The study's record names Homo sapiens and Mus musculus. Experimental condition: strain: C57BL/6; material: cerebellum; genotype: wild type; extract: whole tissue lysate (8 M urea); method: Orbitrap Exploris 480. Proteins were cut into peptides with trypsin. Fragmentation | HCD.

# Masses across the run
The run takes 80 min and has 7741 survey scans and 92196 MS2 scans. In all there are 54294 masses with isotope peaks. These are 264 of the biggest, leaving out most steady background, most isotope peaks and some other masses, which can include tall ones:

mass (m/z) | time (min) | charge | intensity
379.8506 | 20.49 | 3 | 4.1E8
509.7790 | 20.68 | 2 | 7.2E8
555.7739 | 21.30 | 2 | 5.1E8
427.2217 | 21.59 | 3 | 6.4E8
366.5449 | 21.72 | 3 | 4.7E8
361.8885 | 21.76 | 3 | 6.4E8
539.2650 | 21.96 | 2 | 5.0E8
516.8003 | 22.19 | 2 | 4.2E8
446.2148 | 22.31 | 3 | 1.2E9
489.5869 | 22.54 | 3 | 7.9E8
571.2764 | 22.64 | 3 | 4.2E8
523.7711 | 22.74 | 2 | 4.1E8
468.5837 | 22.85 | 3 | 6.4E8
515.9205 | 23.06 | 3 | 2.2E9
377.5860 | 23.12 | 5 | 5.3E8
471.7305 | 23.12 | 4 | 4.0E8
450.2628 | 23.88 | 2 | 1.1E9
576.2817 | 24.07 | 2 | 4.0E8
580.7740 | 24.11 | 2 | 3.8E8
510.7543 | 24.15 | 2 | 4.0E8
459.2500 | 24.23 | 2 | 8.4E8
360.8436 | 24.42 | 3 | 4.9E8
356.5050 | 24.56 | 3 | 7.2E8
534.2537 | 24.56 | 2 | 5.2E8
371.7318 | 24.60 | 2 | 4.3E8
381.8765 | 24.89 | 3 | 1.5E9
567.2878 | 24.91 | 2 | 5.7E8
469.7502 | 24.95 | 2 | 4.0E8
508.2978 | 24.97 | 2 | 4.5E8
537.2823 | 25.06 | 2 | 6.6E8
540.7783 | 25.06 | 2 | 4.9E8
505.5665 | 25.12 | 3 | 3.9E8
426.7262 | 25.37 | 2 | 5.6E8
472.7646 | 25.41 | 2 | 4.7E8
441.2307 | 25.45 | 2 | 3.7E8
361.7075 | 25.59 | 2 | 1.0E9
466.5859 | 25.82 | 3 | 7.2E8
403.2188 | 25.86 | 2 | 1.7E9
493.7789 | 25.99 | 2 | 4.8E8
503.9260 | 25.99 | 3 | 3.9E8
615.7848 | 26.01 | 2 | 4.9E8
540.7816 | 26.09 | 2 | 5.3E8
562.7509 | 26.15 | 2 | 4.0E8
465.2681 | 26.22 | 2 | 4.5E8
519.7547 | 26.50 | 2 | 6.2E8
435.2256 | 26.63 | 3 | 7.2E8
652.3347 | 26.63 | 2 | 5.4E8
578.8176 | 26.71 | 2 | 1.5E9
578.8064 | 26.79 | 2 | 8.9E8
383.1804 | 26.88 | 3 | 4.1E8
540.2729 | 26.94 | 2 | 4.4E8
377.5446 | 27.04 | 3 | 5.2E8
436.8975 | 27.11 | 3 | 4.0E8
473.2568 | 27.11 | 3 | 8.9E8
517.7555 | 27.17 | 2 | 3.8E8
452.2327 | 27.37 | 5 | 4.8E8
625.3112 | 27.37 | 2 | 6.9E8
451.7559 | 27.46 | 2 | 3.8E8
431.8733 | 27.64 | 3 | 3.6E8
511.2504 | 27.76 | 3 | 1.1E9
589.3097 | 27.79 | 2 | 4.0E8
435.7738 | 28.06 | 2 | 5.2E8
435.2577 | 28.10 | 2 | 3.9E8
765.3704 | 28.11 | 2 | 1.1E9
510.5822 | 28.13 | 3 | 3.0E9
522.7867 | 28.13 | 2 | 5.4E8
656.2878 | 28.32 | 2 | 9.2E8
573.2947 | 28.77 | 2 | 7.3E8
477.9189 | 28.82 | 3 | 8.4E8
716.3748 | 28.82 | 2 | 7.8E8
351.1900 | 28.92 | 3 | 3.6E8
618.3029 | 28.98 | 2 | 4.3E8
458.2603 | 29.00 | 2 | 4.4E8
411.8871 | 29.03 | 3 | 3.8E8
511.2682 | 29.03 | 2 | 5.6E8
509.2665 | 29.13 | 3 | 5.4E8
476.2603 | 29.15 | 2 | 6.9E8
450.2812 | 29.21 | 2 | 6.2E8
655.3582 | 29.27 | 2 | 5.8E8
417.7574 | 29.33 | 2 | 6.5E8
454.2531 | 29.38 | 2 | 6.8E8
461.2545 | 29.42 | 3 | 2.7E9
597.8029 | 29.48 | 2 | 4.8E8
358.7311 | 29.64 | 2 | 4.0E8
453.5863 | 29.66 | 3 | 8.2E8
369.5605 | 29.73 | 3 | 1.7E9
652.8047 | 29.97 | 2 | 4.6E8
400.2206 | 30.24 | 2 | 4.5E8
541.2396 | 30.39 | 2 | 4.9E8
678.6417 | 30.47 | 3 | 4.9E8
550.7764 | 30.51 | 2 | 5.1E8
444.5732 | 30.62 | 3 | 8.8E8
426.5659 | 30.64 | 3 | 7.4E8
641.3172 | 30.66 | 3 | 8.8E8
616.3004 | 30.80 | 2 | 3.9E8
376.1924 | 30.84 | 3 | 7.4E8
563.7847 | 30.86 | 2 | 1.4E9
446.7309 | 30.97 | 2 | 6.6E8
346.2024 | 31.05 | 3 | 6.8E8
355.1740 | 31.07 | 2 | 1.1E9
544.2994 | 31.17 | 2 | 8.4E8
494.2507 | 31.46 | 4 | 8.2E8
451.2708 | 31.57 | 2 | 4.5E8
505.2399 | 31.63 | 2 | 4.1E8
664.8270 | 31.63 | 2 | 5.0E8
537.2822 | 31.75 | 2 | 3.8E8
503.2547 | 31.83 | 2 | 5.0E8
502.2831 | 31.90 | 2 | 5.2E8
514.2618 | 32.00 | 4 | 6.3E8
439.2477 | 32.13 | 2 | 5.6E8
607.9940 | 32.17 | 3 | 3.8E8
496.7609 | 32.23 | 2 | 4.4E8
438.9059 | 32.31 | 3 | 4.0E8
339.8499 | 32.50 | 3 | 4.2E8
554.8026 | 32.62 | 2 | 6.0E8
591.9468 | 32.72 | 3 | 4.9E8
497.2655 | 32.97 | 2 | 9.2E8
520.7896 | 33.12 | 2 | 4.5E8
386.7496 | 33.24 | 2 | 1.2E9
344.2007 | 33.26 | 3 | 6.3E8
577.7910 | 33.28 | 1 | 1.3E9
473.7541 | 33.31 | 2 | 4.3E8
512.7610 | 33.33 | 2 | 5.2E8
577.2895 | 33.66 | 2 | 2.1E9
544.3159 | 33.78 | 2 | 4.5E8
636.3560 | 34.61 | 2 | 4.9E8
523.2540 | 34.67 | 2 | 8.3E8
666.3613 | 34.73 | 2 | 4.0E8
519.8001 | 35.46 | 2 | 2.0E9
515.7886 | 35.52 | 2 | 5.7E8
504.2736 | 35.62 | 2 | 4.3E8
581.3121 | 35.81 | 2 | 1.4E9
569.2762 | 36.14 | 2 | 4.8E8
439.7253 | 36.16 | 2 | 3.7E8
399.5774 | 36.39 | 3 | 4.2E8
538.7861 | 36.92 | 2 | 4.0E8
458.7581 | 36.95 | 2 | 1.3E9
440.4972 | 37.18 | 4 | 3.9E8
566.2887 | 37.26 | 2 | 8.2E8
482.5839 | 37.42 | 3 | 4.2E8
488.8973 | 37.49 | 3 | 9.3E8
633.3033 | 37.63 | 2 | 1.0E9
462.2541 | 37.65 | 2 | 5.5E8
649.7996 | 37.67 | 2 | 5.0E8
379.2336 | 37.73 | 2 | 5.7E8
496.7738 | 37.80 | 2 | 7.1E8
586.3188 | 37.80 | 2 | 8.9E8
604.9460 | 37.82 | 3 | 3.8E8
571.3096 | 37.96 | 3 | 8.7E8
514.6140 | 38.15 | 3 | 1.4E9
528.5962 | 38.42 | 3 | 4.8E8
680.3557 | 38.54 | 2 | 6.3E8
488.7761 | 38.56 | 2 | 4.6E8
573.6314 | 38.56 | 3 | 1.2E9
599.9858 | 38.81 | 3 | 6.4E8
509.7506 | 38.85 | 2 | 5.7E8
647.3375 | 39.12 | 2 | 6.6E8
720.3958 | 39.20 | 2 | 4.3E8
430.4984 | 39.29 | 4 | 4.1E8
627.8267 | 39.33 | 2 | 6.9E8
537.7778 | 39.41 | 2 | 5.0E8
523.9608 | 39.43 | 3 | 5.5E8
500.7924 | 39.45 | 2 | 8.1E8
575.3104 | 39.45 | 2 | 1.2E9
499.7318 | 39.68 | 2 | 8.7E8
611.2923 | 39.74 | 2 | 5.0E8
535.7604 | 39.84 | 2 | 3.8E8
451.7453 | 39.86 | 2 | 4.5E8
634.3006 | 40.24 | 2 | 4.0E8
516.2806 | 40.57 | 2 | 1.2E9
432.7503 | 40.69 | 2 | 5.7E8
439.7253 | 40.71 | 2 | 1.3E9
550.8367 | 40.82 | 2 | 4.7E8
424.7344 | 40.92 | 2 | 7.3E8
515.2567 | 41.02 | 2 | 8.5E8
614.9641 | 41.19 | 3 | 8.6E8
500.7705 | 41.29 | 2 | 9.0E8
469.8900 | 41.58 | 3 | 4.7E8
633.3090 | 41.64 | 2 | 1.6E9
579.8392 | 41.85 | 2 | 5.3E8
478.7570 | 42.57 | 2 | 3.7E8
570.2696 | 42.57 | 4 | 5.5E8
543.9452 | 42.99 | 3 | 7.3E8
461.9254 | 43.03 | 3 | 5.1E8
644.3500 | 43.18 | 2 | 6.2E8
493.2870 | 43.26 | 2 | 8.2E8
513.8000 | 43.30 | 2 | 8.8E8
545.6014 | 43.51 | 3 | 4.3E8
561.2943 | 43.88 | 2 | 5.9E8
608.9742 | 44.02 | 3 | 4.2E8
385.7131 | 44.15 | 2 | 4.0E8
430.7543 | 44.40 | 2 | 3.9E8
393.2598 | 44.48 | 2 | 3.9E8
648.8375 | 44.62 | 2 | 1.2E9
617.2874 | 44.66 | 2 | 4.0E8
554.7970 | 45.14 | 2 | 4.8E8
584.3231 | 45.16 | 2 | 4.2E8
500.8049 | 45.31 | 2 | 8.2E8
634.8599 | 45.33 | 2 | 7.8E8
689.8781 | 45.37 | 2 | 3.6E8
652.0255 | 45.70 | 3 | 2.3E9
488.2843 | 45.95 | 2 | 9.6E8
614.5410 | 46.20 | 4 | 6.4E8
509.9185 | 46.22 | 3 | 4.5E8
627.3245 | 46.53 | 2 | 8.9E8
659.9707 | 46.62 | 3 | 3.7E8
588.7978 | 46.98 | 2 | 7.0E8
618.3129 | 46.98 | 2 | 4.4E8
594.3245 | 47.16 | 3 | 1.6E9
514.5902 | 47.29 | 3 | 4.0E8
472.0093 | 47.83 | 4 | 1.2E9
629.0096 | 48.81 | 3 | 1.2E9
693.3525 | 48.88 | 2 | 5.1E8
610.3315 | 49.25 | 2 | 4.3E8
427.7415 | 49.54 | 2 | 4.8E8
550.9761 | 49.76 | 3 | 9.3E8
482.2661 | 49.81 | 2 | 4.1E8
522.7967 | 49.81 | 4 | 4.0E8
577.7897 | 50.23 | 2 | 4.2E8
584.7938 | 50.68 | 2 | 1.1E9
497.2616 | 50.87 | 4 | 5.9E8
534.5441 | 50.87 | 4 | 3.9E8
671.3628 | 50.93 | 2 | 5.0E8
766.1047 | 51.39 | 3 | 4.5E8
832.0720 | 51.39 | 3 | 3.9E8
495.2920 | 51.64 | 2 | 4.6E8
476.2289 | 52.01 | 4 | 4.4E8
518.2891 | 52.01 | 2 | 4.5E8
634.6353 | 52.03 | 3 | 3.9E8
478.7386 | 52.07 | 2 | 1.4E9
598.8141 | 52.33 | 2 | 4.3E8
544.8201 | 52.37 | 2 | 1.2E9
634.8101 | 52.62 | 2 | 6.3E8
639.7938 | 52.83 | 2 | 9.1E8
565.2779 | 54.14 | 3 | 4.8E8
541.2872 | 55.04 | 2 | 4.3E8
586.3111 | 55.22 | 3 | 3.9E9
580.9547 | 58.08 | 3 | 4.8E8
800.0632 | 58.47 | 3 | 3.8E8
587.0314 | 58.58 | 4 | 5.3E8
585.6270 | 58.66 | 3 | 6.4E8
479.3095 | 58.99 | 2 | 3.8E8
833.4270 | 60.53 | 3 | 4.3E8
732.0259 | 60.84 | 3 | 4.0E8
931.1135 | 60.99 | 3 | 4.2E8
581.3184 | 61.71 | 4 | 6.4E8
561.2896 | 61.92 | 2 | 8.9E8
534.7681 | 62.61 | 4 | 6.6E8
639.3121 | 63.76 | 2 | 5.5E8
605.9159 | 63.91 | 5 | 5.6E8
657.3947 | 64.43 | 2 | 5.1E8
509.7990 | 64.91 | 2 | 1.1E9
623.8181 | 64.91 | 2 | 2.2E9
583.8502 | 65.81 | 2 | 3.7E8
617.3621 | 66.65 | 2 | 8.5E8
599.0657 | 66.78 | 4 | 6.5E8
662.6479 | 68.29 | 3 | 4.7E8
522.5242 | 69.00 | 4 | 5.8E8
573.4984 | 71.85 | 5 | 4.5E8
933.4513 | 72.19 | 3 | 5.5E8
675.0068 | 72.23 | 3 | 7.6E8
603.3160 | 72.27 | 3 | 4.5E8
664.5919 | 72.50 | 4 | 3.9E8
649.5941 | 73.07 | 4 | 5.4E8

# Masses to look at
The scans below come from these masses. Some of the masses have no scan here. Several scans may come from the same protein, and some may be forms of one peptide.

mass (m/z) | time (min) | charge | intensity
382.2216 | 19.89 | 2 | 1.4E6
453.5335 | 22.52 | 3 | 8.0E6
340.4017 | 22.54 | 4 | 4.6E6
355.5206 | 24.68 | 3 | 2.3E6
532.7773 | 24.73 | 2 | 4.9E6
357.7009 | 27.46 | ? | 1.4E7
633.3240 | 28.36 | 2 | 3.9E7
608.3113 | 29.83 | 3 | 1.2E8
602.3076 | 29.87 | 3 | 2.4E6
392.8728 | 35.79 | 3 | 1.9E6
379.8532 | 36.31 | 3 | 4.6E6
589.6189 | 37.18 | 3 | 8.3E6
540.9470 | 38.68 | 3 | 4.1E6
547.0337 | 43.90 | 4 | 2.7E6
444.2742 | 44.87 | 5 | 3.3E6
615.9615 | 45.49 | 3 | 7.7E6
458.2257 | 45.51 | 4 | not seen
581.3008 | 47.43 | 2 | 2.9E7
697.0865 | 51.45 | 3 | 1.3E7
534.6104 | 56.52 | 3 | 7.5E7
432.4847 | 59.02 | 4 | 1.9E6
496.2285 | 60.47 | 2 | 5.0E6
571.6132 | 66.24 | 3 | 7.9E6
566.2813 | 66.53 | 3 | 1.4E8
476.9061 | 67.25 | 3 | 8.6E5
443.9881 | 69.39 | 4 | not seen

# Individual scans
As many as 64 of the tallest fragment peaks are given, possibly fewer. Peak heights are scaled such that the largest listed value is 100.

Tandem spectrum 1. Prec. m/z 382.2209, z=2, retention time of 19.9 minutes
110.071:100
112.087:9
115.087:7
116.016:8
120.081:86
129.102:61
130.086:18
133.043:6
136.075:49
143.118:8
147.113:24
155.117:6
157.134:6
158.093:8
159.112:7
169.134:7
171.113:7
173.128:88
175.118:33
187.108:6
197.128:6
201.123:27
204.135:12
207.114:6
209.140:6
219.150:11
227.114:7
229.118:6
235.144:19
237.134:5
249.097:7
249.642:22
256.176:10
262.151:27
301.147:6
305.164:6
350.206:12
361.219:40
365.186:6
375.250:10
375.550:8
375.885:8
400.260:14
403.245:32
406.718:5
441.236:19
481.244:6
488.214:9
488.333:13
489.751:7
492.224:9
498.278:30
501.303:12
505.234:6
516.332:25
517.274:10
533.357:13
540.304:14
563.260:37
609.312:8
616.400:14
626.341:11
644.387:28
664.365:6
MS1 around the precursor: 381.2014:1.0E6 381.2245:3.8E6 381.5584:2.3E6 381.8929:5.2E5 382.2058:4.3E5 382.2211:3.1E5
Proposed peptide: unassigned

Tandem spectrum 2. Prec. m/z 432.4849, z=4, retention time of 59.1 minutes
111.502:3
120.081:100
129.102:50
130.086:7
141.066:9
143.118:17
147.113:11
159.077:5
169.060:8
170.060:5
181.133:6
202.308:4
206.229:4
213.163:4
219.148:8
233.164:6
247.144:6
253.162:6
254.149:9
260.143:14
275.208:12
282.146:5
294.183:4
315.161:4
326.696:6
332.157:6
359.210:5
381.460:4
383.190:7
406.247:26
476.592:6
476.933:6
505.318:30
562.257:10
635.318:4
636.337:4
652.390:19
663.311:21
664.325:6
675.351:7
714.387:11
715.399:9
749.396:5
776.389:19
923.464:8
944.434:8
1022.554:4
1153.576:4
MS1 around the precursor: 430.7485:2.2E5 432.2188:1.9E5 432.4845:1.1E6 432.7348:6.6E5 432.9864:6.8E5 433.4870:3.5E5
Proposed peptide: EGLTERFELFVMKK
Assignment confidence: 90%
From: Lysine--tRNA ligase (Kars1, Q99MN1)
Annotated peaks: 120.081 [immonium F] | 129.102 [y1-18] | 130.086 [y1-17] | 147.113 [y1] | 159.077 [a2] | 169.060 [b2-18] | 219.148 [FV-28 internal] | 247.144 [FV internal] | 253.162 [y4^2+] | 260.143 [MK internal] | 275.208 [y2] | 282.146 [b3-18] | 326.696 [y5^2+] | 359.210 [VMK internal] | 383.190 [b4-18] | 406.247 [y3] | 476.592 [y11^3+] | 505.318 [y4] | 652.390 [y5] | 714.387 [y11^2+] | 944.434 [b8-18]

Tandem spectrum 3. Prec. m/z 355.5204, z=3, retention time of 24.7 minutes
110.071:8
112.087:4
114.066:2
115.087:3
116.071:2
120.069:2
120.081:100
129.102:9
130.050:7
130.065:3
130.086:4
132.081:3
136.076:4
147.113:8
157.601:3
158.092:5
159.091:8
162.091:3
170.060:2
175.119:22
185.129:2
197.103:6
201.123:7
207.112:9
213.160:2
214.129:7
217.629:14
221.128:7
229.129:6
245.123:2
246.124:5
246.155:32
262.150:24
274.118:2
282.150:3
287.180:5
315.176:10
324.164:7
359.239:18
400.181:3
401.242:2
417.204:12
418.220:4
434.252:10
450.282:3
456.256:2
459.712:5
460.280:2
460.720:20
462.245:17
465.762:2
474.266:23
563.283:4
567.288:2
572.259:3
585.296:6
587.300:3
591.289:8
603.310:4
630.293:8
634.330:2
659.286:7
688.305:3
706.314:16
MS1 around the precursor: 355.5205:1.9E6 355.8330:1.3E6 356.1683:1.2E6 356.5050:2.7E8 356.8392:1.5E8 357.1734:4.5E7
Proposed peptide: GRTFEDIAR
Assignment confidence: 99%
From: Solute carrier family 2, facilitated glucose transporter member 3 (Slc2a3, P32037)
Annotated peaks: 112.087 [immonium R-17] | 120.081 [immonium F] | 158.092 [b3^2+] | 175.119 [y1] | 185.129 [IA internal] | 197.103 [b2-17] | 214.129 [b2] | 229.129 [y2-17] | 246.155 [y2] | 287.180 [a3] | 315.176 [b3] | 359.239 [y3] | 434.252 [a4] | 456.256 [y4-18] | 462.245 [b4] | 474.266 [y4] | 585.296 [y5-18] | 591.289 [b5] | 603.310 [y5] | 688.305 [b6-18] | 706.314 [b6]

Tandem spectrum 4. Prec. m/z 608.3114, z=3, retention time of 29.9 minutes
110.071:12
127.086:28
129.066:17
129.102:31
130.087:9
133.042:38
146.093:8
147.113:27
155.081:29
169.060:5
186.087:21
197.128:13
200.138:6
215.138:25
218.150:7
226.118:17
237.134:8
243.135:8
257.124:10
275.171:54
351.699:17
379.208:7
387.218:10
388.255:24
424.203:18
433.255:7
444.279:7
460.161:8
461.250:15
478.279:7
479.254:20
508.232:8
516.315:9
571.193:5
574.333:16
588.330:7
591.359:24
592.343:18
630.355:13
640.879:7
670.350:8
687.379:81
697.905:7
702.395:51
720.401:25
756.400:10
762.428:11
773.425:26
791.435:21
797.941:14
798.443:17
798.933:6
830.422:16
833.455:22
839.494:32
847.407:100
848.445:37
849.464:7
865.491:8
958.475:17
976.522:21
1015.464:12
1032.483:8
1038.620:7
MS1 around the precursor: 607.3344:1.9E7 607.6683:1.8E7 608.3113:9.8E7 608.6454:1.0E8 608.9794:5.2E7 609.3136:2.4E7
Proposed peptide: EIVHIQAGQC(cam)GNQIGAK
Assignment confidence: 50%
Could also be: EIVHLQAGQC(cam)GNQIGAK, 50%
The I/L forms fit the peaks equally well.
From: Tubulin beta-4A chain (Tubb4a, Q9D6F9) (or a close relative)
Annotated peaks (best match): 110.071 [immonium H] | 129.066 [AG internal] | 129.102 [y1-18] | 130.087 [y1-17] | 133.042 [immonium C(cam)] | 147.113 [y1] | 186.087 [GQ internal] | 200.138 [y2-18] | 215.138 [a2] | 218.150 [y2] | 237.134 [VH internal] | 243.135 [b2] | 257.124 [QAG internal] | 275.171 [y3] | 351.699 [b6-18^2+] | 379.208 [HIQ internal] | 387.218 [b7-18^2+] | 388.255 [y4] | 424.203 [y8^2+] | 460.161 [QC(cam)GN internal] | 461.250 [b4-18] | 478.279 [VHIQ internal] | 479.254 [b4] | 508.232 [y10-17^2+] | 516.315 [y5] | 574.333 [b5-18] | 592.343 [b5] | 630.355 [y6] | 670.350 [y7-17] | 687.379 [y7] | 702.395 [b6-18] | 720.401 [b6] | 773.425 [b7-18] | 791.435 [b7] | 847.407 [y8] | 976.522 [b9] | 1015.464 [y10-17] | 1032.483 [y10]

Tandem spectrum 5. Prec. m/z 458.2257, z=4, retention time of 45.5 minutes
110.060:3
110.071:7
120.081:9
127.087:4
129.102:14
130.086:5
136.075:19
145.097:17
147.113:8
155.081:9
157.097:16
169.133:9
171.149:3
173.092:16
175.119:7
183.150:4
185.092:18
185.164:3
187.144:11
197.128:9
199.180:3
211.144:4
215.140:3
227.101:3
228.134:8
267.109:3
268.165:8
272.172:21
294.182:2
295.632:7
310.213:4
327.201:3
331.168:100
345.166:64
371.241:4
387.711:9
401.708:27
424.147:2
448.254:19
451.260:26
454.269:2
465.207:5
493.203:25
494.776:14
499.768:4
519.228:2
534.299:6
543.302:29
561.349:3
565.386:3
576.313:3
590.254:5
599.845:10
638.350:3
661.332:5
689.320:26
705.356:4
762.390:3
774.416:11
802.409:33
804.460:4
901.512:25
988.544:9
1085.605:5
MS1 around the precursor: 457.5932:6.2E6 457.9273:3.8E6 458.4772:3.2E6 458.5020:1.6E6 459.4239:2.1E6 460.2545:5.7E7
Proposed peptide: INVYYNEATGGNYVPR
Assignment confidence: 90%
From: Tubulin beta-4A chain (Tubb4a, Q9D6F9)
Annotated peaks: 136.075 [immonium Y] | 175.119 [y1] | 228.134 [b2] | 272.172 [y2] | 327.201 [b3] | 371.241 [y3] | 534.299 [y4] | 705.356 [y6] | 762.390 [y7]
Probable co-eluting peptide: ATLPSPDKLPGFK [z=3] - 147.113 [y1] | 173.092 [b2] | 294.182 [y2] | 448.254 [y4] | 804.460 [y7] | 901.512 [y8] | 988.544 [y9]

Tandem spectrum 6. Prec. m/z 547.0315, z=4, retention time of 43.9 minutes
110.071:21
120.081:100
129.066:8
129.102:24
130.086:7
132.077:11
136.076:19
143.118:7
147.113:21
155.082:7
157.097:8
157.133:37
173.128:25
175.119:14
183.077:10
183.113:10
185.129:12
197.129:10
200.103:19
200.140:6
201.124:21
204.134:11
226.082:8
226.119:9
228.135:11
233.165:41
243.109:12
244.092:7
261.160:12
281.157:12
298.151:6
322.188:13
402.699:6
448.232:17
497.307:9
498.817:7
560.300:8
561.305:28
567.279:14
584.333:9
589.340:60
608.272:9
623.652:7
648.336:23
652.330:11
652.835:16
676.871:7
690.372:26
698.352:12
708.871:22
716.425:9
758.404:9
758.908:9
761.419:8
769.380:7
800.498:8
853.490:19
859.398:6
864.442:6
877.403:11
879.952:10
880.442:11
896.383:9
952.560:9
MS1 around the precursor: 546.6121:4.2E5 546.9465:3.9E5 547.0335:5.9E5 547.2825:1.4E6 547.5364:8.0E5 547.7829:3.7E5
Proposed peptide: ALNQDQVIAVHIDNGFM(ox)RK
Assignment confidence: 90%
From: GMP synthase [glutamine-hydrolyzing] (Gmps, Q3THK7)
Annotated peaks: 110.071 [immonium H] | 120.081 [immonium F] | 129.102 [y1-18] | 130.086 [y1-17] | 147.113 [y1] | 157.133 [a2] | 185.129 [b2] | 281.157 [b3-18] | 567.279 [y9^2+] | 652.330 [y11^2+] | 652.835 [y11^2+ iso1] | 676.871 [y12-64^2+] | 708.871 [y12^2+] | 758.404 [y13^2+] | 758.908 [y13^2+ iso1] | 769.380 [b7] | 864.442 [b8-18] | 879.952 [y15^2+]

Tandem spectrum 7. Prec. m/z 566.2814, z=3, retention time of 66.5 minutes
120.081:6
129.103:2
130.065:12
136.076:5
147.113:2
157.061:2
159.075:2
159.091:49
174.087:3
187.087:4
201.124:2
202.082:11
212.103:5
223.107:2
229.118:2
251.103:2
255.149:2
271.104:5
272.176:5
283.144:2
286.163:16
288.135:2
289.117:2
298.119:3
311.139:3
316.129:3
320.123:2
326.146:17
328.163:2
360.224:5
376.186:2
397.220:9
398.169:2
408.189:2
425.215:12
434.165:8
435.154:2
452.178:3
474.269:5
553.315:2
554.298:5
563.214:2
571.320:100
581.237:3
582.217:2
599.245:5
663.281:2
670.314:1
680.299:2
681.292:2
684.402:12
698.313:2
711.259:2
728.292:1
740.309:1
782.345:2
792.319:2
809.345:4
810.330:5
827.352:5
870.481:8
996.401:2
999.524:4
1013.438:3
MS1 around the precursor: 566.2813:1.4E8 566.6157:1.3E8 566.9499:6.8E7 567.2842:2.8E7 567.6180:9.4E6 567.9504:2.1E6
Proposed peptide: NSSYFVEWIPNNVK
Assignment confidence: 99%
From: Tubulin beta-4A chain (Tubb4a, Q9D6F9) (or a close relative)
Annotated peaks: 120.081 [immonium F] | 129.103 [y1-18] | 136.076 [immonium Y] | 147.113 [y1] | 159.091 [immonium W] | 174.087 [a2] | 201.124 [VE-28 internal] | 202.082 [b2] | 212.103 [PN internal] | 223.107 [SY-28 internal] | 229.118 [VE internal] | 251.103 [SY internal] | 271.104 [b3-18] | 283.144 [YF-28 internal] | 286.163 [y5^2+] | 288.135 [EW-28 internal] | 289.117 [b3] | 298.119 [EW-18 internal] | 311.139 [YF internal] | 316.129 [EW internal] | 326.146 [PNN internal] | 328.163 [NNV internal] | 360.224 [y3] | 376.186 [FVE internal] | 397.220 [WIP internal] | 398.169 [SYF internal] | 425.215 [PNNV internal] | 434.165 [b4-18] | 435.154 [b4-17] | 452.178 [b4] | 474.269 [y4] | 554.298 [y5-17] | 571.320 [y5] | 581.237 [b5-18] | 582.217 [b5-17] | 599.245 [b5] | 680.299 [b6-18] | 681.292 [b6-17] | 684.402 [y6] | 698.313 [b6] | 809.345 [b7-18] | 810.330 [b7-17] | 827.352 [b7] | 870.481 [y7] | 996.401 [b8-17] | 999.524 [y8] | 1013.438 [b8]

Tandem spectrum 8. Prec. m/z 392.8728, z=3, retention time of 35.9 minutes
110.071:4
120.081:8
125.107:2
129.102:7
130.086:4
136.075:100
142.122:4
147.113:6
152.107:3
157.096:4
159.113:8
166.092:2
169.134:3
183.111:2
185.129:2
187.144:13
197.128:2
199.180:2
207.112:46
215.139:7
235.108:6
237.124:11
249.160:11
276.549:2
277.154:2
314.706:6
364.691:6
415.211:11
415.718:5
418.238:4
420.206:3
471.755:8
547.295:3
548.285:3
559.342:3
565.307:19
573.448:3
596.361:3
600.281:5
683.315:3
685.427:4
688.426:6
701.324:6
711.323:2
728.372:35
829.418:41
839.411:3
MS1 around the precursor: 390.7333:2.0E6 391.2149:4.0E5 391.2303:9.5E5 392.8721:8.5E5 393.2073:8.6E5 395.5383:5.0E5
Proposed peptide: AYLTYFRDK
Assignment confidence: 99%
From: Protein-L-isoaspartate O-methyltransferase domain-containing protein 1 (Pcmtd1, P59913)
Annotated peaks: 120.081 [immonium F] | 129.102 [y1-18] | 130.086 [y1-17] | 136.075 [immonium Y] | 147.113 [y1] | 187.144 [LT-28 internal] | 197.128 [LT-18 internal] | 207.112 [a2] | 215.139 [LT internal] | 235.108 [b2] | 249.160 [YL-28 internal] | 277.154 [YL internal] | 364.691 [y5^2+] | 415.211 [y6^2+] | 418.238 [y3] | 471.755 [y7^2+] | 547.295 [y4-18] | 548.285 [y4-17] | 565.307 [y4] | 728.372 [y5] | 829.418 [y6]

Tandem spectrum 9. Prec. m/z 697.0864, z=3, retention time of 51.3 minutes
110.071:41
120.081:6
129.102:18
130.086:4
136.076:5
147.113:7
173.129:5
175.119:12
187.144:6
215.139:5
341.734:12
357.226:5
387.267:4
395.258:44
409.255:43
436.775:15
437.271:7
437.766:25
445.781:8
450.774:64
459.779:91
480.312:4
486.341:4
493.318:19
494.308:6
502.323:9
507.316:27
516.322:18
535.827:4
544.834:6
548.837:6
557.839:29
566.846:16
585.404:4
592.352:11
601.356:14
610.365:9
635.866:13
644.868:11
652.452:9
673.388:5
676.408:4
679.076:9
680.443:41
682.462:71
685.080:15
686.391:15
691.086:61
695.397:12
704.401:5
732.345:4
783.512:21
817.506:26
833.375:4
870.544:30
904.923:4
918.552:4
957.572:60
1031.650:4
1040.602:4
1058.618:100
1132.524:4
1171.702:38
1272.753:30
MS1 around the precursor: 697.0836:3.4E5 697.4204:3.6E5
Proposed peptide: LSRLPLHTLTSSTPVVLVR
Assignment confidence: 99%
From: Transmembrane protein 11, mitochondrial (Tmem11, Q8BK08)
Annotated peaks: 110.071 [immonium H] | 173.129 [a2] | 175.119 [y1] | 187.144 [TL-28 internal] | 215.139 [TL internal] | 341.734 [y6^2+] | 357.226 [b3] | 387.267 [y3] | 409.255 [b7^2+] | 450.774 [b8-18^2+] | 459.779 [b8^2+] | 486.341 [y4] | 507.316 [b9-18^2+] | 516.322 [b9^2+] | 557.839 [b10-18^2+] | 566.846 [b10^2+] | 585.404 [y5] | 601.356 [b11-18^2+] | 610.365 [b11^2+] | 644.868 [b12-18^2+] | 652.452 [a6] | 680.443 [b6] | 682.462 [y6] | 691.086 [precursor-18^3+] | 695.397 [b13-18^2+] | 704.401 [b13^2+] | 783.512 [y7] | 817.506 [b7] | 870.544 [y8] | 918.552 [b8] | 957.572 [y9] | 1040.602 [y10-18] | 1058.618 [y10] | 1171.702 [y11] | 1272.753 [y12]

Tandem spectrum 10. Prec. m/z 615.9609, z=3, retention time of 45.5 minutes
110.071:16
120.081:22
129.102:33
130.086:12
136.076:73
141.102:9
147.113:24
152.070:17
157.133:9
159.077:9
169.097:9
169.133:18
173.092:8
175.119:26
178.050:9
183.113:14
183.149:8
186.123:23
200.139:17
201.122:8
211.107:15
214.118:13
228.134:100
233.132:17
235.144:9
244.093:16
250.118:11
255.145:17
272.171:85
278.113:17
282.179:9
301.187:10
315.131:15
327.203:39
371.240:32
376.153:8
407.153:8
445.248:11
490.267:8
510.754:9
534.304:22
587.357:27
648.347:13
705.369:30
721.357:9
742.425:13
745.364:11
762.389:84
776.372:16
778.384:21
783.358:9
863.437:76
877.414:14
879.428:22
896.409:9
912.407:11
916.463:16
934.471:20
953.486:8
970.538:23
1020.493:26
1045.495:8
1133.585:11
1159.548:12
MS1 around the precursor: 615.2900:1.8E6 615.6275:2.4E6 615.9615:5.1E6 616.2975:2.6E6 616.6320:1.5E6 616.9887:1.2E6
Proposed peptide: not identified

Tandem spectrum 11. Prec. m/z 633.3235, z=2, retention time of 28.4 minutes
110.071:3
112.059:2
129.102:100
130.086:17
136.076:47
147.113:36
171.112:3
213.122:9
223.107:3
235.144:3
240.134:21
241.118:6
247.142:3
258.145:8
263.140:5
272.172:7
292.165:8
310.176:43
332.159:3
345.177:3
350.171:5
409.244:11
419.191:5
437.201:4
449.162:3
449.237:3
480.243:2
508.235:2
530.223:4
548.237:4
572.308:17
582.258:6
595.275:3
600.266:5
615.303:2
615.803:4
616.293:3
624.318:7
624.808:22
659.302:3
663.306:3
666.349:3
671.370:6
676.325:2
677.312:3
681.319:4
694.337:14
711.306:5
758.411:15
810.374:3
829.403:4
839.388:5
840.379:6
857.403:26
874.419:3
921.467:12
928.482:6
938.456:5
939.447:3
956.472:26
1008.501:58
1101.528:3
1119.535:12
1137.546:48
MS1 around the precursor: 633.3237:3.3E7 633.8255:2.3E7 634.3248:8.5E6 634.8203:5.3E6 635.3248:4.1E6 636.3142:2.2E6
Proposed peptide: KESYSVYVYK
Assignment confidence: 99%
From: Histone H2B type 1-F/J/L (H2bc7, P10853) (or a close relative)
Annotated peaks: 129.102 [y1-18] | 130.086 [y1-17] | 136.076 [immonium Y] | 147.113 [y1] | 235.144 [VY-28 internal] | 240.134 [b2-18] | 241.118 [b2-17] | 258.145 [b2] | 263.140 [VY internal] | 292.165 [y2-18] | 310.176 [y2] | 332.159 [YSV-18 internal] | 345.177 [b3] | 350.171 [YSV internal] | 409.244 [y3] | 437.201 [SYSV internal] | 449.237 [SVYV internal] | 480.243 [a4] | 508.235 [b4] | 572.308 [y4] | 595.275 [b5] | 624.318 [precursor-18^2+] | 624.808 [precursor-17^2+] | 666.349 [a6] | 671.370 [y5] | 676.325 [b6-18] | 677.312 [b6-17] | 694.337 [b6] | 758.411 [y6] | 829.403 [a7] | 839.388 [b7-18] | 840.379 [b7-17] | 857.403 [b7] | 921.467 [y7] | 928.482 [a8] | 938.456 [b8-18] | 939.447 [b8-17] | 956.472 [b8] | 1008.501 [y8] | 1101.528 [b9-18] | 1119.535 [b9] | 1137.546 [y9]

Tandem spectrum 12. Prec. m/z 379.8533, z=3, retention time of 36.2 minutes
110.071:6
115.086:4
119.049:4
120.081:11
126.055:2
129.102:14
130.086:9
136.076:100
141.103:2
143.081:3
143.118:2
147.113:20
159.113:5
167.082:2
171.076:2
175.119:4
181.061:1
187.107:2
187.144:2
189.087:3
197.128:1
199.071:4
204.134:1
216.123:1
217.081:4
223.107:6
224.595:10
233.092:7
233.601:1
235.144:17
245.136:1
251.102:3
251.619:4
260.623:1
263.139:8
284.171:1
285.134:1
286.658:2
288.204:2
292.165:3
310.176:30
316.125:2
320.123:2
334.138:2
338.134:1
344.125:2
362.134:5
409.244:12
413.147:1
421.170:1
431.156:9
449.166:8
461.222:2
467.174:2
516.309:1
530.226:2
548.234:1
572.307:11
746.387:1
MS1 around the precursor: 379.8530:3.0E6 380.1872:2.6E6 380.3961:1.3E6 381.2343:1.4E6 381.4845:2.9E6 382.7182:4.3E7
Compared with scan 11, the neutral mass is about 128.09 Da lighter. The peaks in common include that scan's y1, y2, y3 and y4. Moved by the same mass: scan 11's b3 to 217.081 (b2 here), b5 to 467.174 (b4 here).
Proposed peptide: ESYSVYVYK
Assignment confidence: 99%
From: Histone H2B type 1-F/J/L (H2bc7, P10853) (or a close relative)
Annotated peaks: 129.102 [y1-18] | 130.086 [y1-17] | 136.076 [immonium Y] | 147.113 [y1] | 159.113 [SV-28 internal] | 187.107 [SV internal] | 189.087 [a2] | 199.071 [b2-18] | 217.081 [b2] | 223.107 [SY-28 internal] | 233.092 [SY-18 internal] | 235.144 [VY-28 internal] | 251.102 [SY internal] | 263.139 [VY internal] | 286.658 [y4^2+] | 292.165 [y2-18] | 310.176 [y2] | 320.123 [SYS-18 internal] | 338.134 [SYS internal] | 362.134 [b3-18] | 409.244 [y3] | 449.166 [b4-18] | 467.174 [b4] | 548.234 [b5-18] | 572.307 [y4]

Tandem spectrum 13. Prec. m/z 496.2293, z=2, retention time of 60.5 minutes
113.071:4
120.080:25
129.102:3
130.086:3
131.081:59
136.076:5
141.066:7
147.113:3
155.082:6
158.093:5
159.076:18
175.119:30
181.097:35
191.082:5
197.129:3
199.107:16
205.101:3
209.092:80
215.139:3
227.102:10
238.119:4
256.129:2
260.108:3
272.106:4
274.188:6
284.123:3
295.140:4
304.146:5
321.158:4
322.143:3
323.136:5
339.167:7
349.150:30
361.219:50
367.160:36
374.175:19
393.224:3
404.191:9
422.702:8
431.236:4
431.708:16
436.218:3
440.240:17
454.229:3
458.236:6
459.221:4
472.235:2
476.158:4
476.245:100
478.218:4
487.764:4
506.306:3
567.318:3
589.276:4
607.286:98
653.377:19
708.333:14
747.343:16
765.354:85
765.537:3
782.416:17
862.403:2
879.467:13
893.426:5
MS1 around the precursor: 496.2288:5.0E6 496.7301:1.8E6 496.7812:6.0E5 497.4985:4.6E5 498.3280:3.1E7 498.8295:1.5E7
Proposed peptide: EPGTMDSVR
Assignment confidence: 99%
From: Tubulin beta-4A chain (Tubb4a, Q9D6F9) (or a close relative)
Annotated peaks: 131.081 [GT-28 internal] | 141.066 [GT-18 internal] | 155.082 [PG internal] | 158.093 [y1-17] | 159.076 [GT internal] | 175.119 [y1] | 199.107 [a2] | 209.092 [b2-18] | 227.102 [b2] | 256.129 [a3] | 274.188 [y2] | 284.123 [b3] | 295.140 [y5-18^2+] | 304.146 [y5^2+] | 361.219 [y3] | 367.160 [b4-18] | 374.175 [y7-18^2+] | 422.702 [y8-18^2+] | 431.708 [y8^2+] | 458.236 [y4-18] | 459.221 [y4-17] | 476.245 [y4] | 589.276 [y5-18] | 607.286 [y5] | 708.333 [y6] | 747.343 [y7-18] | 765.354 [y7] | 862.403 [y8]

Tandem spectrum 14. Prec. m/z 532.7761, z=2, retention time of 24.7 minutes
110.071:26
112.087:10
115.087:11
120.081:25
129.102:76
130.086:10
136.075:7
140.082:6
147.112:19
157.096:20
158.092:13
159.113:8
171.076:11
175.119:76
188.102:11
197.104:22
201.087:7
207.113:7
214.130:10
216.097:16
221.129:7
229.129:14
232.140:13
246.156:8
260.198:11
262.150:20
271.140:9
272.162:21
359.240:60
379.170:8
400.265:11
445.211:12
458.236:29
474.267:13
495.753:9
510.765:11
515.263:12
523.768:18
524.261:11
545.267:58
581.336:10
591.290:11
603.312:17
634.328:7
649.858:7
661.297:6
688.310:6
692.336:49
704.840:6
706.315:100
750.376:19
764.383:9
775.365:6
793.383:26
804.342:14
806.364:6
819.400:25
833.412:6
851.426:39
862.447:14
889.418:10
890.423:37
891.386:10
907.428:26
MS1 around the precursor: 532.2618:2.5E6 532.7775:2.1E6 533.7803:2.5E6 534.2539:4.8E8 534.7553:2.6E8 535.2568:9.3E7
Same neutral mass as scan 3, in a different charge state and at about the same time. Shared peaks include that scan's b2, b5, b6, y1, y2, y3, y4 and y5.
Proposed peptide: GRTFEDIAR
Assignment confidence: 99%
From: Solute carrier family 2, facilitated glucose transporter member 3 (Slc2a3, P32037)
Annotated peaks: 112.087 [immonium R-17] | 120.081 [immonium F] | 158.092 [y1-17] | 175.119 [y1] | 197.104 [b2-17] | 214.130 [b2] | 229.129 [y2-17] | 246.156 [y2] | 359.240 [y3] | 474.267 [y4] | 495.753 [y8-17^2+] | 523.768 [precursor-18^2+] | 524.261 [precursor-17^2+] | 591.290 [b5] | 603.312 [y5] | 688.310 [b6-18] | 706.315 [b6] | 750.376 [y6] | 819.400 [b7] | 833.412 [y7-18] | 851.426 [y7]

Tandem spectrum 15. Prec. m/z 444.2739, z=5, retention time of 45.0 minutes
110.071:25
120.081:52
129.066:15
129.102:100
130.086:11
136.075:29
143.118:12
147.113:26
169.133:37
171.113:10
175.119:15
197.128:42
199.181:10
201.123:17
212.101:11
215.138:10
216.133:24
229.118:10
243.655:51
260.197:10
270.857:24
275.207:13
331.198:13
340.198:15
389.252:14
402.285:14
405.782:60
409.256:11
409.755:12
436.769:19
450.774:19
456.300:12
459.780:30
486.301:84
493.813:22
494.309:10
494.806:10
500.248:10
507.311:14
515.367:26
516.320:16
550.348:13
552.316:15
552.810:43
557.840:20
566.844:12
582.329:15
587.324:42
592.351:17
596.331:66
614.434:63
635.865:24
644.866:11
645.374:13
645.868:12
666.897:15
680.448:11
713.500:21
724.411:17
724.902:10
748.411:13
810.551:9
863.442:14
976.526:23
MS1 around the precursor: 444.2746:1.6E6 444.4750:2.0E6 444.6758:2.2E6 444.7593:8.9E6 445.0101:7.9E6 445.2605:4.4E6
Against scan 9, this peptide measures about 128.10 Da heavier. The peaks in common include that scan's b6, b7^2+, b8^2+, b9^2+ and b10^2+. Moved by the same mass, divided by the ion's charge: scan 9's y3 to 515.367 (y4 here), y4 to 614.434 (y5 here), y5 to 713.500 (y6 here), y6 to 810.551 (y7 here), y6^2+ to 405.782 (y7^2+ here).
Proposed peptide: LSRLPLHTLTSSTPVVLVRK
Assignment confidence: 99%
From: Transmembrane protein 11, mitochondrial (Tmem11, Q8BK08)
Annotated peaks: 110.071 [immonium H] | 129.102 [y1-18] | 130.086 [y1-17] | 147.113 [y1] | 201.123 [b2] | 270.857 [y7^3+] | 340.198 [b3-17] | 402.285 [y3] | 405.782 [y7^2+] | 409.256 [b7^2+] | 450.774 [b8-18^2+] | 456.300 [y8^2+] | 459.780 [b8^2+] | 507.311 [b9-18^2+] | 515.367 [y4] | 516.320 [b9^2+] | 557.840 [b10-18^2+] | 566.844 [b10^2+] | 614.434 [y5] | 644.866 [b12-18^2+] | 680.448 [b6] | 713.500 [y6] | 810.551 [y7]

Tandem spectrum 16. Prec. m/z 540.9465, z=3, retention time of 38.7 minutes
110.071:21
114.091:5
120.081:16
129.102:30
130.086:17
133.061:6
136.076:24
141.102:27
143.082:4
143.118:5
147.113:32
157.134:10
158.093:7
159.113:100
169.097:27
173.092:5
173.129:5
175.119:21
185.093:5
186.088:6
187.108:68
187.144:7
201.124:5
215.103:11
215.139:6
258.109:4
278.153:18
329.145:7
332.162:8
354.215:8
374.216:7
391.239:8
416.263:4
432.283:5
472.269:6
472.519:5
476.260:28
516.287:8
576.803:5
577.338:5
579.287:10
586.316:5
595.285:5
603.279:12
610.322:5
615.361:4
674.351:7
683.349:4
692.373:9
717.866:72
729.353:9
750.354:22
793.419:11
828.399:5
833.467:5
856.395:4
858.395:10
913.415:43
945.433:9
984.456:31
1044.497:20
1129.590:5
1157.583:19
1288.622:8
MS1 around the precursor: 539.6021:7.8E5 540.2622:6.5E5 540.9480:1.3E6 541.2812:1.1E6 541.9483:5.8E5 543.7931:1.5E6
Proposed peptide: SVSQERLEDSVLMK
Assignment confidence: 99%
From: Rho GTPase-activating protein 21 (Arhgap21, Q6DFV3)
Annotated peaks: 129.102 [y1-18] | 130.086 [y1-17] | 147.113 [y1] | 159.113 [a2] | 169.097 [b2-18] | 187.108 [b2] | 258.109 [QE internal] | 278.153 [y2] | 391.239 [y3] | 577.338 [y5] | 610.322 [y10^2+] | 674.351 [y11^2+] | 717.866 [y12^2+] | 729.353 [b13-17^2+] | 1044.497 [b9]

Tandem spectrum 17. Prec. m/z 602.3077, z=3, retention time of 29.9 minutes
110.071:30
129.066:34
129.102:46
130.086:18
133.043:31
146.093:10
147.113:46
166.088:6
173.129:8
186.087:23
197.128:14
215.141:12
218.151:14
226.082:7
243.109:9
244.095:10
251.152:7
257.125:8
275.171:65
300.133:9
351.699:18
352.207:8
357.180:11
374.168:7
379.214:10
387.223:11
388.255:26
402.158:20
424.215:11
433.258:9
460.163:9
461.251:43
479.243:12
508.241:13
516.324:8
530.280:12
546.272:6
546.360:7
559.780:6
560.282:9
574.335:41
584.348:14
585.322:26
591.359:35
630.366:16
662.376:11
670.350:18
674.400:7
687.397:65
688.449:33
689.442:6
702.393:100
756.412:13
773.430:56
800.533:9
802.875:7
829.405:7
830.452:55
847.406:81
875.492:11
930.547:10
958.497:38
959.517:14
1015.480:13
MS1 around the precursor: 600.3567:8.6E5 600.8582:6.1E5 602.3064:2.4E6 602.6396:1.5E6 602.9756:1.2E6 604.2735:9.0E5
Proposed peptide: (pyro)-EIVHIQAGQC(cam)GNQIGAK
Assignment confidence: 35%
Could also be: (pyro)-EIVHLQAGQC(cam)GNQIGAK, 35%
The I/L forms fit the peaks equally well.
From: Tubulin beta-4A chain (Tubb4a, Q9D6F9) (or a close relative), if the peptide is right
Annotated peaks (best match): 110.071 [immonium H] | 129.066 [AG internal] | 129.102 [y1-18] | 130.086 [y1-17] | 133.043 [immonium C(cam)] | 147.113 [y1] | 186.087 [GQ internal] | 197.128 [a2] | 218.151 [y2] | 243.109 [NQ internal] | 251.152 [HI internal] | 257.125 [QAG internal] | 275.171 [y3] | 300.133 [GNQ internal] | 351.699 [b6^2+] | 387.223 [b7^2+] | 388.255 [y4] | 424.215 [y8^2+] | 433.258 [a4] | 460.163 [QC(cam)GN internal] | 461.251 [b4] | 508.241 [y10-17^2+] | 559.780 [b10^2+] | 574.335 [b5] | 630.366 [y6] | 670.350 [y7-17] | 674.400 [a6] | 702.393 [b6] | 756.412 [b7-17] | 773.430 [b7] | 830.452 [b8] | 847.406 [y8] | 958.497 [b9]

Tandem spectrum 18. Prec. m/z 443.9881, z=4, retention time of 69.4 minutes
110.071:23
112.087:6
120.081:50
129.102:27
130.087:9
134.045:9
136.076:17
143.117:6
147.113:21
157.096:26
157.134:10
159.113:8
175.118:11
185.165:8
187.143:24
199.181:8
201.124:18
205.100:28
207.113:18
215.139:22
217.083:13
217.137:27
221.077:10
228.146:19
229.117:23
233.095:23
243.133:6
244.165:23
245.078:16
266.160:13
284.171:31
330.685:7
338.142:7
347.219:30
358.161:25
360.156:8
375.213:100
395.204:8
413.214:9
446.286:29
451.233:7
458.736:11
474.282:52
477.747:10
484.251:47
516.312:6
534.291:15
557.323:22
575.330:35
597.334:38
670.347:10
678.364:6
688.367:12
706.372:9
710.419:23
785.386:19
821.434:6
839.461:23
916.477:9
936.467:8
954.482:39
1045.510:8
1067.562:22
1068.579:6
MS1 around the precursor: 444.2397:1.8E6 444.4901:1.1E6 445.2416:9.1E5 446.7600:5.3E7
Proposed peptide: RAFVTMLDELLAEHK
Assignment confidence: 99%
From: Cytochrome P450 (Cyp2d22, Q9JKY7)
Annotated peaks: 110.071 [immonium H] | 112.087 [immonium R-17] | 120.081 [immonium F] | 129.102 [y1-18] | 130.087 [y1-17] | 147.113 [y1] | 201.124 [VT internal] | 205.100 [TM-28 internal] | 207.113 [y3^2+] | 215.139 [EL-28 internal] | 217.083 [DE-28 internal] | 228.146 [b2] | 229.117 [LD internal] | 233.095 [TM internal] | 243.133 [EL internal] | 245.078 [DE internal] | 266.160 [y2-18] | 284.171 [y2] | 347.219 [a3] | 358.161 [LDE internal] | 360.156 [MLD internal] | 375.213 [b3] | 395.204 [y3-18] | 413.214 [y3] | 446.286 [a4] | 458.736 [b8-18^2+] | 474.282 [b4] | 477.747 [y8^2+] | 484.251 [y4] | 534.291 [y9^2+] | 557.323 [b5-18] | 575.330 [b5] | 597.334 [y5] | 706.372 [b6] | 710.419 [y6] | 839.461 [y7] | 916.477 [b8-18] | 954.482 [y8] | 1045.510 [b9-18] | 1067.562 [y9]

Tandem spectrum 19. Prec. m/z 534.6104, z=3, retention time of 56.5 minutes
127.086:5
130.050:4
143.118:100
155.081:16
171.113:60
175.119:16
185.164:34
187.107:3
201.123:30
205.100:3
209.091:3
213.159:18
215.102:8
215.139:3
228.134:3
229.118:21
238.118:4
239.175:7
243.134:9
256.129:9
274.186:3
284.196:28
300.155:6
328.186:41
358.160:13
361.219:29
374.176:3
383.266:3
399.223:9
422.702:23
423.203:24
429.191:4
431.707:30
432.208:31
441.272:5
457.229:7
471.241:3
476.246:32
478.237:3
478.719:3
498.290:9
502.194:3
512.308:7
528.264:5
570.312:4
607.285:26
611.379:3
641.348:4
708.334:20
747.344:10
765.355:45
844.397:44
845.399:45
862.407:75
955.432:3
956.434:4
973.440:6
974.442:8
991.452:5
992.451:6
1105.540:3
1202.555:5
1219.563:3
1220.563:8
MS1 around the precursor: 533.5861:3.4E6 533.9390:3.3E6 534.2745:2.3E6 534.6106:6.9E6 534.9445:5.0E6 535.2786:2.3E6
Compared with scan 13, this peptide measures about 610.37 Da heavier. The peaks in common include that scan's y2, y3, y4, y5, y6, y7, y8 and y8^2+.
Proposed peptide: AVLVDLEPGTMDSVR
Assignment confidence: 99%
From: Tubulin beta-4A chain (Tubb4a, Q9D6F9) (or a close relative)
Annotated peaks: 127.086 [PG-28 internal] | 143.118 [a2] | 155.081 [PG internal] | 171.113 [b2] | 175.119 [y1] | 185.164 [VL-28 internal] | 187.107 [SV internal] | 201.123 [DL-28 internal] | 213.159 [VL internal] | 215.102 [VD internal] | 215.139 [LE-28 internal] | 229.118 [DL internal] | 238.118 [PGT-18 internal] | 243.134 [LE internal] | 256.129 [PGT internal] | 274.186 [y2] | 284.196 [b3] | 328.186 [LVD internal] | 358.160 [DLE internal] | 361.219 [y3] | 374.176 [y7-18^2+] | 383.266 [b4] | 422.702 [y8-18^2+] | 423.203 [y8-18^2+ iso1] | 431.707 [y8^2+] | 432.208 [y8^2+ iso1] | 441.272 [LVDL internal] | 457.229 [VDLE internal] | 476.246 [y4] | 498.290 [b5] | 502.194 [PGTMD internal] | 607.285 [y5] | 611.379 [b6] | 708.334 [y6] | 747.344 [y7-18] | 765.355 [y7] | 844.397 [y8-18] | 845.399 [y8-18 iso1] | 862.407 [y8] | 973.440 [y9-18] | 991.452 [y9] | 1219.563 [y11]

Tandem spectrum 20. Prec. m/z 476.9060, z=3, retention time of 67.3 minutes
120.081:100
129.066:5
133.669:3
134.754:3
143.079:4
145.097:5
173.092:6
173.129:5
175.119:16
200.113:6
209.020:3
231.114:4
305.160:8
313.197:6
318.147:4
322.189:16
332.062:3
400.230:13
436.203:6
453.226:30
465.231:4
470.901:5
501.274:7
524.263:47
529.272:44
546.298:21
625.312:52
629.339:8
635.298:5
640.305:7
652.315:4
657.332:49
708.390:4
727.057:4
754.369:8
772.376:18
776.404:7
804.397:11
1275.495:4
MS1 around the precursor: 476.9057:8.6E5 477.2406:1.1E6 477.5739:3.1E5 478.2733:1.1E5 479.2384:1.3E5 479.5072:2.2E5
Proposed peptide: (carb)-RISEQFTAMFR
Assignment confidence: 90%
From: Tubulin beta-4A chain (Tubb4a, Q9D6F9) (or a close relative)
Annotated peaks: 120.081 [immonium F] | 145.097 [TA-28 internal] | 173.092 [TA internal] | 175.119 [y1] | 200.113 [b1] | 305.160 [y2-17] | 313.197 [b2] | 322.189 [y2] | 400.230 [b3] | 436.203 [y3-17] | 453.226 [y3] | 470.901 [precursor-18^3+] | 501.274 [a4] | 524.263 [y4] | 529.272 [b4] | 625.312 [y5] | 629.339 [a5] | 640.305 [b5-17] | 657.332 [b5] | 754.369 [y6-18] | 772.376 [y6] | 776.404 [a6] | 804.397 [b6]

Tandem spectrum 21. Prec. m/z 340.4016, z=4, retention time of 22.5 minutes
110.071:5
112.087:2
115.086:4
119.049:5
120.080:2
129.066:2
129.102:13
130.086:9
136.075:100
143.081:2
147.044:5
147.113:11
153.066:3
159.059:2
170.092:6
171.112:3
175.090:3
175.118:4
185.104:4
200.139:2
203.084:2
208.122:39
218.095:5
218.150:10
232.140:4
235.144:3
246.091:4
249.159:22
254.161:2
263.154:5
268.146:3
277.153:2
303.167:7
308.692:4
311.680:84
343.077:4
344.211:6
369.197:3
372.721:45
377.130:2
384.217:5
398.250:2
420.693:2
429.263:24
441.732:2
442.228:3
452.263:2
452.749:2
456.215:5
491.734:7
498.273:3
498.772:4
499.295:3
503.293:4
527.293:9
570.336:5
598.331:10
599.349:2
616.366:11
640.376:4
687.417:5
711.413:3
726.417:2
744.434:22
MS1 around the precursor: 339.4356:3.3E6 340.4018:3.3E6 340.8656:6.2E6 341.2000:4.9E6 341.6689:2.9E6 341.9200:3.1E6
Proposed peptide: NMMAACDPRHGR
Assignment confidence: 99%
From: Tubulin beta-4A chain (Tubb4a, Q9D6F9) (or a close relative)
Annotated peaks: 110.071 [immonium H] | 112.087 [immonium R-17] | 175.118 [y1] | 185.104 [y3^2+] | 208.122 [y5^3+] | 218.095 [a2] | 232.140 [y2] | 246.091 [b2] | 263.154 [y4^2+] | 303.167 [y5-17^2+] | 311.680 [y5^2+] | 369.197 [y3] | 377.130 [b3] | 420.693 [y7^2+] | 456.215 [y8^2+] | 491.734 [y9^2+]

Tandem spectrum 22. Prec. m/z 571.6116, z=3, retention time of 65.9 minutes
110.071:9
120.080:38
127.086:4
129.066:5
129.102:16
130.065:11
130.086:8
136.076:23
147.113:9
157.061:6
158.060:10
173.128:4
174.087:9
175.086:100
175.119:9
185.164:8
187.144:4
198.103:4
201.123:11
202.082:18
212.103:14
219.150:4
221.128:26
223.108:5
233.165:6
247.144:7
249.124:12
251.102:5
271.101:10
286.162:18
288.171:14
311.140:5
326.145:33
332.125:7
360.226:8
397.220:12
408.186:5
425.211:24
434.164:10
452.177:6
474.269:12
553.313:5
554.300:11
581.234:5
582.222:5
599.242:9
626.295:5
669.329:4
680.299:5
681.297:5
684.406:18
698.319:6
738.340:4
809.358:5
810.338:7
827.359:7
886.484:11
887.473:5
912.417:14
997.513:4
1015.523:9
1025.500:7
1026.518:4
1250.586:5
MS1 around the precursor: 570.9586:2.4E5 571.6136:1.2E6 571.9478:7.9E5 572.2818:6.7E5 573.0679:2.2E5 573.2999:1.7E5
Relative to scan 7, the neutral mass is about 15.99 Da heavier. The peaks in common include scan 7's b5, b6, b7, y1, y3, y4, y5^2+ and y6. Moved by the same mass: scan 7's y7 to 886.484, y8 to 1015.523.
Proposed peptide: NSSYFVEW(ox)IPNNVK
Assignment confidence: 90%
From: Tubulin beta-4A chain (Tubb4a, Q9D6F9) (or a close relative)
Annotated peaks: 120.080 [immonium F] | 129.102 [y1-18] | 130.086 [y1-17] | 136.076 [immonium Y] | 147.113 [y1] | 174.087 [a2] | 202.082 [b2] | 271.101 [b3-18] | 286.162 [y5^2+] | 326.145 [PNN internal] | 360.226 [y3] | 434.164 [b4-18] | 452.177 [b4] | 474.269 [y4] | 554.300 [y5-17] | 581.234 [b5-18] | 582.222 [b5-17] | 599.242 [b5] | 680.299 [b6-18] | 681.297 [b6-17] | 684.406 [y6] | 698.319 [b6] | 809.358 [b7-18] | 810.338 [b7-17] | 827.359 [b7] | 886.484 [y7] | 997.513 [y8-18] | 1015.523 [y8]

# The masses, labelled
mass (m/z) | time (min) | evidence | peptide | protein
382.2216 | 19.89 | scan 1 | no label | -
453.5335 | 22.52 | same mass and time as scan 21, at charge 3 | NMMAACDPRHGR | Tubb4a (or a close relative)
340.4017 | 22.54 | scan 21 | NMMAACDPRHGR | Tubb4a (or a close relative)
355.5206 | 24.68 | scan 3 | GRTFEDIAR | Slc2a3
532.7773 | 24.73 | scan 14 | GRTFEDIAR | Slc2a3
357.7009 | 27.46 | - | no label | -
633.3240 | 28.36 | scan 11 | KESYSVYVYK | H2bc7 (or a close relative)
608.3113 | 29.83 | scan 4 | EIVHIQAGQC(cam)GNQIGAK (I or L uncertain) | Tubb4a (or a close relative)
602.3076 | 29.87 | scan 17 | (pyro)-EIVHIQAGQC(cam)GNQIGAK (only a guess) | Tubb4a (or a close relative), if the peptide is right
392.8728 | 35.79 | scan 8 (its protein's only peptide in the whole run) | AYLTYFRDK | Pcmtd1 (rests on one peptide)
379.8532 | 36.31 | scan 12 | ESYSVYVYK | H2bc7 (or a close relative)
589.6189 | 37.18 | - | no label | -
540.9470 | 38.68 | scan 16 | SVSQERLEDSVLMK | Arhgap21
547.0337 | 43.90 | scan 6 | ALNQDQVIAVHIDNGFM(ox)RK | Gmps
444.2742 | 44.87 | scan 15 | LSRLPLHTLTSSTPVVLVRK | Tmem11
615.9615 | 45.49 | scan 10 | no label | -
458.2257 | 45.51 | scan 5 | INVYYNEATGGNYVPR | Tubb4a
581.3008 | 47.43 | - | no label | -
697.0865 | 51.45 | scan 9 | LSRLPLHTLTSSTPVVLVR | Tmem11
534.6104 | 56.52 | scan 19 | AVLVDLEPGTMDSVR | Tubb4a (or a close relative)
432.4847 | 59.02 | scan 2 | EGLTERFELFVMKK | Kars1
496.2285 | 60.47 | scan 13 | EPGTMDSVR | Tubb4a (or a close relative)
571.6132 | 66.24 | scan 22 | NSSYFVEW(ox)IPNNVK | Tubb4a (or a close relative)
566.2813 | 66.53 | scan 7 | NSSYFVEWIPNNVK | Tubb4a (or a close relative)
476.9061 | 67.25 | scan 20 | (carb)-RISEQFTAMFR | Tubb4a (or a close relative)
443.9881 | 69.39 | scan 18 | RAFVTMLDELLAEHK | Cyp2d22

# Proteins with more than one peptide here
- Scans 4, 5, 7, 13, 19, 20, 21 and 22: 7 peptides of Tubulin beta-4A chain (Tubb4a, Q9D6F9). These scans cover residues 3-19, 47-77, 298-309, 337-350 and 380-390 of its 444 residues. 6 of the peptides could also come from a close relative. Scan 17 may belong here too.
- Scans 9 and 15: 2 peptides of Transmembrane protein 11, mitochondrial (Tmem11, Q8BK08). These scans cover residues 141-160 of its 190 residues.
- Scans 11 and 12: 2 peptides of Histone H2B type 1-F/J/L (H2bc7, P10853). These scans cover residues 35-44 of its 126 residues. Each could also come from a close relative.